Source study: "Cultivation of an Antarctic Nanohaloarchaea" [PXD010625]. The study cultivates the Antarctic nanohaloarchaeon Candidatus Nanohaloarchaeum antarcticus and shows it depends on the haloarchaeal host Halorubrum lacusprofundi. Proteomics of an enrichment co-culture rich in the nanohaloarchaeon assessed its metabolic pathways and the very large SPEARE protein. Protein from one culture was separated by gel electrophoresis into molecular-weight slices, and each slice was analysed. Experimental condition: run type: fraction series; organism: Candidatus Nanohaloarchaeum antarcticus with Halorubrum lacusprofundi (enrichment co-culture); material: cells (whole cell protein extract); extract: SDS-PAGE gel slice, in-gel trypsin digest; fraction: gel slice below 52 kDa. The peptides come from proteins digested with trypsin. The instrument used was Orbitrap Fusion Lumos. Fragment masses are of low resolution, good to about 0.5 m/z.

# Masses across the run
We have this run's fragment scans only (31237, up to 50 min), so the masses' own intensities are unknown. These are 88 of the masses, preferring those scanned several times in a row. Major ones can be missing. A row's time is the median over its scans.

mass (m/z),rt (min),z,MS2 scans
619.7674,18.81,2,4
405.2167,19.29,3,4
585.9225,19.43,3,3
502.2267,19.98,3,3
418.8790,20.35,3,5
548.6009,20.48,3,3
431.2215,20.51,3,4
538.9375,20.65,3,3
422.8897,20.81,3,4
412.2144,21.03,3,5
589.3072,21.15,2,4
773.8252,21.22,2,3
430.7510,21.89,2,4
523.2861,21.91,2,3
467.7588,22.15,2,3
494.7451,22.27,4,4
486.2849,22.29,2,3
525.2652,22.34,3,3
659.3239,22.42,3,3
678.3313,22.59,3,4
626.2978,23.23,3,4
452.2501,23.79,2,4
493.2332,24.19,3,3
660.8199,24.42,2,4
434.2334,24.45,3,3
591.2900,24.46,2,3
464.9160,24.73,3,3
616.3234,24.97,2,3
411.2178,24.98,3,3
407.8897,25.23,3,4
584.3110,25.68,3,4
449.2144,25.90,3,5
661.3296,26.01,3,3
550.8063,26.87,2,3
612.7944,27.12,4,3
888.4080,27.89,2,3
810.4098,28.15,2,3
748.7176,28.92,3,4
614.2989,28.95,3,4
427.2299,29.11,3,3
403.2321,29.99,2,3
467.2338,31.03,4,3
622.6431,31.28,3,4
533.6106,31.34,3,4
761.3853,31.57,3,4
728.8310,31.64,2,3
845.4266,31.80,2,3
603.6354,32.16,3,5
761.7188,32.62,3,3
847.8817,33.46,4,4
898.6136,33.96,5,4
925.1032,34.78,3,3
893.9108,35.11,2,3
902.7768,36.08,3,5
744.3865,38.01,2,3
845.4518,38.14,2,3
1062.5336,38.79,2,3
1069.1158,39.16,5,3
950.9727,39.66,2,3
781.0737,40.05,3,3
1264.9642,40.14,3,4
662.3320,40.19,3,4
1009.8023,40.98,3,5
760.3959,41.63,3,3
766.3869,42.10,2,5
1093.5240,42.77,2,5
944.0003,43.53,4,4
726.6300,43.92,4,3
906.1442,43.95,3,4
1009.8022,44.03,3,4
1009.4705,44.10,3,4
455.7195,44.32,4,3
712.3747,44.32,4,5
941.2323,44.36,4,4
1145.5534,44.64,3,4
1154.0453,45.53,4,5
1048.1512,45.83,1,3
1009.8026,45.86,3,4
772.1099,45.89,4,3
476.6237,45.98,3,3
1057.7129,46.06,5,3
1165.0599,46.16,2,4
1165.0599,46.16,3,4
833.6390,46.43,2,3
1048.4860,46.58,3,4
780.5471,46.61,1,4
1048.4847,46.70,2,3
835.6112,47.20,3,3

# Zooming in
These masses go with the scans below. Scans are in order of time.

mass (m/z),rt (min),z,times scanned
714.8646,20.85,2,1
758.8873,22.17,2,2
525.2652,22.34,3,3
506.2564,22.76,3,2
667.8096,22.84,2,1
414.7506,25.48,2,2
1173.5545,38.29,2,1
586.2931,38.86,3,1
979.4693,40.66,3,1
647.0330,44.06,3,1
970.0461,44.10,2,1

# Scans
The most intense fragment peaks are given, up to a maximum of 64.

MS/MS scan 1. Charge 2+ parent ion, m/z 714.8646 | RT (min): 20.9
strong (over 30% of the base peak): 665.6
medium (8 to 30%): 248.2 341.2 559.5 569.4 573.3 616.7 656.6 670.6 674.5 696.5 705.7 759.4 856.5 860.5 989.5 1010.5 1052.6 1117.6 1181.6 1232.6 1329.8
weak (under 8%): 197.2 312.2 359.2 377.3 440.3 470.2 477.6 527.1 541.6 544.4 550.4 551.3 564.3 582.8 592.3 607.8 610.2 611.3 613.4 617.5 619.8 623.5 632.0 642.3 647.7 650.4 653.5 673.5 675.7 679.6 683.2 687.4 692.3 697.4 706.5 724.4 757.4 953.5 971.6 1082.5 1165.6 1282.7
Possible identities:
  VPDKETGEPVETK (secure, 99%)
Peaks accounted for:
b2 197.2
y2 248.2
b3 312.2
y3-H2O 359.2
y3 377.3
b4 440.3
b5-H2O 551.3
y10++ 559.5
b5 569.4
y5 573.3
y11++ 616.7
b6-NH3 653.5
y12-H2O++ 656.6
y12++ 665.6
b6 670.6
precursor-H2O++ 705.7
y7 759.4
b8 856.5
y8 860.5
b9 953.5
y9-H2O 971.6
y9 989.5
b10 1052.6
y10 1117.6
b11 1181.6
y11 1232.6
b12 1282.7
y12 1329.8

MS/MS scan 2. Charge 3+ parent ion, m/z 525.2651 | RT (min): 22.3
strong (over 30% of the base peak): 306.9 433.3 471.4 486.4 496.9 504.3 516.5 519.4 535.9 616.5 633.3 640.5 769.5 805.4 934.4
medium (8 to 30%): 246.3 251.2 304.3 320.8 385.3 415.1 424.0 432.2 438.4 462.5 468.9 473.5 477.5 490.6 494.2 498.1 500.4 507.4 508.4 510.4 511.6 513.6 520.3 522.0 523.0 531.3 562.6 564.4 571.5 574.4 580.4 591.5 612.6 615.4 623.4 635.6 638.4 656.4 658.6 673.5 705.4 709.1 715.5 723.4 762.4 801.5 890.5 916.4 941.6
Possible identities:
  KRELIED[Carbamidomethyl]EAEER (probable, 90%)
Peaks accounted for:
y2 304.3
b5++ 320.8
b6++ 385.3
y3 433.3
b7-H2O++ 462.5
b7++ 471.4
y4 504.3
precursor-H2O+++ 519.4
b8++ 535.9
b9++ 571.5
b5-NH3 623.4
y5 633.3
b5 640.5
y11++ 723.4
b6 769.5
y6 805.4
y7 934.4
b7 941.6

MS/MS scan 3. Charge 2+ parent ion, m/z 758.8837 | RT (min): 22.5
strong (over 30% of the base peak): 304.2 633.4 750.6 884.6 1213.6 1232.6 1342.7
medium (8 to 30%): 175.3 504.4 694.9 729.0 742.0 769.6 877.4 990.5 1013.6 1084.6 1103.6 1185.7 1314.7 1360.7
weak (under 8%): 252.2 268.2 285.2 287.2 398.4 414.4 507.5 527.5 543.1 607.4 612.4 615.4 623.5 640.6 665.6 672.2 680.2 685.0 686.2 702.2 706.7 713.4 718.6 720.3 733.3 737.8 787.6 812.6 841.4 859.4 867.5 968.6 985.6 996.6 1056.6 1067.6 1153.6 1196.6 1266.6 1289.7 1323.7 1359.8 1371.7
Relative to scan 2, the neutral mass is about 57.02 Da lighter. Shared peaks include that scan's b5, b6, y2, y4 and y5. Shifted by that mass, divided by the ion's charge: that scan's b7 to 884.6, y7 to 877.4, y11++ to 694.9.
Possible identities:
  KRELIEDEAEER (secure, 99%)
Peaks accounted for:
y1 175.3
b2-NH3 268.2
b2 285.2
y2-NH3 287.2
y2 304.2
b3 414.4
y4 504.4
b4 527.5
a5 612.4
y5-H2O 615.4
b5-NH3 623.5
y5 633.4
b5 640.6
y11++ 694.9
b6 769.6
y7-H2O 859.4
b7-NH3 867.5
y7 877.4
b7 884.6
a8 985.6
y8 990.5
b8-NH3 996.6
b8 1013.6
a9 1056.6
b9-NH3 1067.6
b9 1084.6
y9 1103.6
a10 1185.7
b10-NH3 1196.6
b10 1213.6
y10 1232.6
a11 1314.7
b11 1342.7
y11-NH3 1371.7

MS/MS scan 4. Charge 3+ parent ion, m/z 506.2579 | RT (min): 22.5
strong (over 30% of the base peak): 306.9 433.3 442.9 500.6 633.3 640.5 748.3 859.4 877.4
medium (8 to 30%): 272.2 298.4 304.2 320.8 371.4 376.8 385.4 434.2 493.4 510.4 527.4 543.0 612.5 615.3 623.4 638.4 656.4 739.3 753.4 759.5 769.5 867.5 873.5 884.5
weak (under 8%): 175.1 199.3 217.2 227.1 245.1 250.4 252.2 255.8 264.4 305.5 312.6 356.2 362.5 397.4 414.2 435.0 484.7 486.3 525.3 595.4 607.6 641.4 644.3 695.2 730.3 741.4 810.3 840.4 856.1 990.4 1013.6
The same neutral mass as scan 3, in a different charge state and at about the same time. Recurring here: scan 3's b6, b7, b8, y1, y2, y5, y7 and y8.
Possible identities:
  KRELIEDEAEER (secure, 99%)
Peaks accounted for:
y1 175.1
y3++ 217.2
y2 304.2
b5++ 320.8
b6++ 385.4
b3 414.2
y3 433.3
y3 M+1 434.2
b7++ 442.9
y4-H2O 486.3
precursor-H2O+++ 500.6
b4-NH3 510.4
b4 527.4
b9++ 543.0
b10++ 607.6
a5 612.5
y5-H2O 615.3
b5-NH3 623.4
y5 633.3
b5 640.5
b5 M+1 641.4
y6-H2O 730.3
y6 748.3
b6 769.5
b7-NH3 867.5
y7 877.4
b7 884.5
y8 990.4
b8 1013.6

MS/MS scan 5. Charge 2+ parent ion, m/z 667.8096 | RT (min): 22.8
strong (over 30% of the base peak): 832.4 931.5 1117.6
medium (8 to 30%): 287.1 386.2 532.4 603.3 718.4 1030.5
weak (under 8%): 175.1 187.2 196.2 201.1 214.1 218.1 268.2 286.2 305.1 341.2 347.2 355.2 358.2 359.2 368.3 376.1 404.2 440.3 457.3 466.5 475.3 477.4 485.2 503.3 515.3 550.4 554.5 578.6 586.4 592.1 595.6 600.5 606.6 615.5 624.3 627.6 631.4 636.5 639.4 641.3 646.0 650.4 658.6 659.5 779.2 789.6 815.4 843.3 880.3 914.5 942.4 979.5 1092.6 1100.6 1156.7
Possible identities:
  GC[Carbamidomethyl]SVVNDAGGATAR (secure, 99%)
Peaks accounted for:
y1 175.1
b2 218.1
b3-H2O 287.1
b3 305.1
y3 347.2
a4 376.1
b4-H2O 386.2
b4 404.2
b5-H2O 485.2
b5 503.3
y6-NH3 515.3
y6 532.4
y7 603.3
y13++ 639.4
y8 718.4
y9-NH3 815.4
y9 832.4
b9-NH3 843.3
y10-NH3 914.5
y10 931.5
y11 1030.5
y12-NH3 1100.6
y12 1117.6

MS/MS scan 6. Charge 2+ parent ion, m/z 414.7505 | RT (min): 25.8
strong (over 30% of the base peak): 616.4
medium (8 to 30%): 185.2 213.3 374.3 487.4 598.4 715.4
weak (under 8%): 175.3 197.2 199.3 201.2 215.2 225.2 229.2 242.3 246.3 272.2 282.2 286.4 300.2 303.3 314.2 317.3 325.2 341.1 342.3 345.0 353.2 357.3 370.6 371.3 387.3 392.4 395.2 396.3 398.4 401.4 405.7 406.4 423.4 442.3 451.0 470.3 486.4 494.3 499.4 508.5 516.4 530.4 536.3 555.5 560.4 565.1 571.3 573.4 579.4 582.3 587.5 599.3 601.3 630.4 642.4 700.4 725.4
Possible identities:
  IVEIGAAR (secure, 98%)
Peaks accounted for:
y1 175.3
a2 185.2
b2 213.3
y2-NH3 229.2
b3 342.3
y4-NH3 357.3
y4 374.3
y5-NH3 470.3
y5 487.4
b5-H2O 494.3
y6-H2O 598.4
y6 616.4
y7 715.4

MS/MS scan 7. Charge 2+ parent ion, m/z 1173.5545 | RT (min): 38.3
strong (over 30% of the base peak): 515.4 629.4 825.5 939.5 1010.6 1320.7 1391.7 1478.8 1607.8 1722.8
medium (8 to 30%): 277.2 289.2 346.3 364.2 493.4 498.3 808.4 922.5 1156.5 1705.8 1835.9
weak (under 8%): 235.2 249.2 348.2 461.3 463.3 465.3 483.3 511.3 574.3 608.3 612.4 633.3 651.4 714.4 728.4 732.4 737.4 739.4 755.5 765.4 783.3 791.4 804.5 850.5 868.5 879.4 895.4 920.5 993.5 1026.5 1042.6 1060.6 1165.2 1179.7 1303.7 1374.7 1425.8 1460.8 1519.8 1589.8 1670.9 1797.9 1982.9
Possible identities:
  LYSFIDESAFYANPVNPENR (secure, 99%)
Peaks accounted for:
a2 249.2
b2 277.2
y2 289.2
b3-H2O 346.3
b3 364.2
a4 483.3
b4-H2O 493.4
y4-NH3 498.3
b4 511.3
y4 515.4
y5-NH3 612.4
y5 629.4
y6 728.4
b6 739.4
y14++ 804.5
y7-NH3 808.4
y7 825.5
b7-H2O 850.5
b7 868.5
y8-NH3 922.5
y8 939.5
y9-NH3 993.5
y9 1010.6
b9 1026.5
y10-NH3 or b10-NH3 1156.5
y11-NH3 1303.7
y11 1320.7
y12-NH3 1374.7
y12 1391.7
y13-H2O 1460.8
y13 1478.8
y14-H2O 1589.8
y14 1607.8
y15-NH3 1705.8
y15 1722.8
y16 1835.9
y17 1982.9

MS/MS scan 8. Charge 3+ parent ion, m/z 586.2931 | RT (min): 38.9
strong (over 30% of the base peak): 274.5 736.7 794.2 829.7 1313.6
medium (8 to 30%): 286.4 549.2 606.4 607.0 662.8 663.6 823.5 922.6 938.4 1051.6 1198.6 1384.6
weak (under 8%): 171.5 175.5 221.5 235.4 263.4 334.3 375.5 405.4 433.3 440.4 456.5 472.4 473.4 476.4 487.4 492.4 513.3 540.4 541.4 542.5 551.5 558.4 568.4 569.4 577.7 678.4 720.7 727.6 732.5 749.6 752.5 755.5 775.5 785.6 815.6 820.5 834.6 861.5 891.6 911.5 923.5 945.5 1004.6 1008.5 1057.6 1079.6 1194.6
Possible identities:
  VADFIDAFEGRFDVR (secure, 99%)
Peaks accounted for:
b2 171.5
y1 175.5
y2 274.5
b3 286.4
y6++ 375.5
y9++ 549.2
y10++ 606.4
y11++ 662.8
b7 732.5
y12++ 736.7
y13++ 794.2
y14++ 829.7

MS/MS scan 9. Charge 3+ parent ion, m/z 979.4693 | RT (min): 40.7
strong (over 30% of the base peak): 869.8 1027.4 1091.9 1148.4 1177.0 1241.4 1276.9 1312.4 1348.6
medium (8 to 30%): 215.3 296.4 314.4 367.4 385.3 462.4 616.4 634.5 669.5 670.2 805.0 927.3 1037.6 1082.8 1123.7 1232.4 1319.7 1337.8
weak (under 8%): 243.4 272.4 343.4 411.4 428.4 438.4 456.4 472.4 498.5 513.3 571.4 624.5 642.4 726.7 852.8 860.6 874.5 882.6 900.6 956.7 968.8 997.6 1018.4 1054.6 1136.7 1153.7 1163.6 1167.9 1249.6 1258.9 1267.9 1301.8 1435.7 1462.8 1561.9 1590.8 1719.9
Possible identities:
  EIAAAEGIEVTDEGVDALVYAADGDMRR (secure, 99%)
Peaks accounted for:
a2 215.3
b2 243.4
b3-H2O 296.4
b3 314.4
b4-H2O 367.4
b4 385.3
a5 428.4
b5-H2O 438.4
b5 456.4
y3 462.4
y5-H2O 616.4
b7-H2O 624.5
y5 634.5
b7 642.4
y12++ 669.5
y15++ 805.0
y16-H2O++ 860.6
y16++ 869.8
y8-NH3 874.5
y17++ 927.3
y18-H2O++ 968.8
y19++ 1027.4
y9-NH3 1037.6
y9 1054.6
y20-H2O++ 1082.8
y20++ 1091.9
y10-NH3 1136.7
y21++ 1148.4
y10 1153.7
y22++ 1177.0
y23-H2O++ 1232.4
y23++ 1241.4
y11-NH3 1249.6
y24-H2O++ 1267.9
y24++ 1276.9
y25++ 1312.4
y12-H2O 1319.7
y12 1337.8
y13-NH3 1435.7

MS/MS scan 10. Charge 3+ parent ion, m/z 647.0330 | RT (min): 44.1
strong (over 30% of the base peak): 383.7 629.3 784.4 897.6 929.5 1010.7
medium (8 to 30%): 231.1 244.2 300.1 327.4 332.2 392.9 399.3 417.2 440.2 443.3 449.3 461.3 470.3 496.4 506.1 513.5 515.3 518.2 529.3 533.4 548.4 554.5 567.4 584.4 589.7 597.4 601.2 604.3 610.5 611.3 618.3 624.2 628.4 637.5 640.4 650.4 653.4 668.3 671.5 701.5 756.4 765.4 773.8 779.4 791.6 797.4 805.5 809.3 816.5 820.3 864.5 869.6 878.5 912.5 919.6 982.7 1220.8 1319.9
Possible identities:
  RTAALASLLLPLVGEATEN (secure, 99%)
Peaks accounted for:
b8++ 392.9
y4-NH3 417.2
b9++ 449.3
b10++ 506.1
b5 513.5
b11++ 554.5
b6-NH3 567.4
b6 584.4
b7-H2O 653.4
b7 671.5
b8 784.4
b9 897.6
y9 929.5
b10 1010.7
b12 1220.8
b13 1319.9

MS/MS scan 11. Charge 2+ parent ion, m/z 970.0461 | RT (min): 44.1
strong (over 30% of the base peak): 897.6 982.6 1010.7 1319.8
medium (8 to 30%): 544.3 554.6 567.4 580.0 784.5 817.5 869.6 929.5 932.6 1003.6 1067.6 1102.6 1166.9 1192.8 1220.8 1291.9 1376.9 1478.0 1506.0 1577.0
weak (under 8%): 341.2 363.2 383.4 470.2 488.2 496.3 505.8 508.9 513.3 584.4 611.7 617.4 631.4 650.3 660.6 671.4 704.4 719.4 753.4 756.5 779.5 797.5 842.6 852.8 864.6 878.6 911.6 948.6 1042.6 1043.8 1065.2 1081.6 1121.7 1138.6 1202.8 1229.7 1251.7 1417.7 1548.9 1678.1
The same neutral mass as scan 10, in a different charge state and at about the same time. Shared peaks include that scan's b7, b8, b9, b10, b11++, b12, b13 and y9.
Possible identities:
  RTAALASLLLPLVGEATEN (secure, 99%)
Peaks accounted for:
y3 363.2
b5-NH3 496.3
b5 513.3
b11++ 554.6
b6-NH3 567.4
b6 584.4
b7 671.4
y7 719.4
a8 756.5
b8 784.5
a9 869.6
b9 897.6
y9-H2O 911.6
y9 929.5
a10 982.6
b10 1010.7
y10 1042.6
y11-NH3 1138.6
a12 1192.8
b12-H2O 1202.8
b12 1220.8
y12-NH3 1251.7
a13 1291.9
b13 1319.8
b14 1376.9
a15 1478.0
b15 1506.0
a16 1548.9
b16 1577.0
b17 1678.1

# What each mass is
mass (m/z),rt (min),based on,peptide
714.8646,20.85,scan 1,VPDKETGEPVETK
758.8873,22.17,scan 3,KRELIEDEAEER
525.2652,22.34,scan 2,KRELIED[Carbamidomethyl]EAEER
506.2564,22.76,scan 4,KRELIEDEAEER
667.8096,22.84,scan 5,GC[Carbamidomethyl]SVVNDAGGATAR
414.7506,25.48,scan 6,IVEIGAAR
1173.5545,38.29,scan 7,LYSFIDESAFYANPVNPENR
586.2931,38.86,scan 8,VADFIDAFEGRFDVR
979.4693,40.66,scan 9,EIAAAEGIEVTDEGVDALVYAADGDMRR
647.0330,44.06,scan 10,RTAALASLLLPLVGEATEN
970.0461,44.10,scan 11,RTAALASLLLPLVGEATEN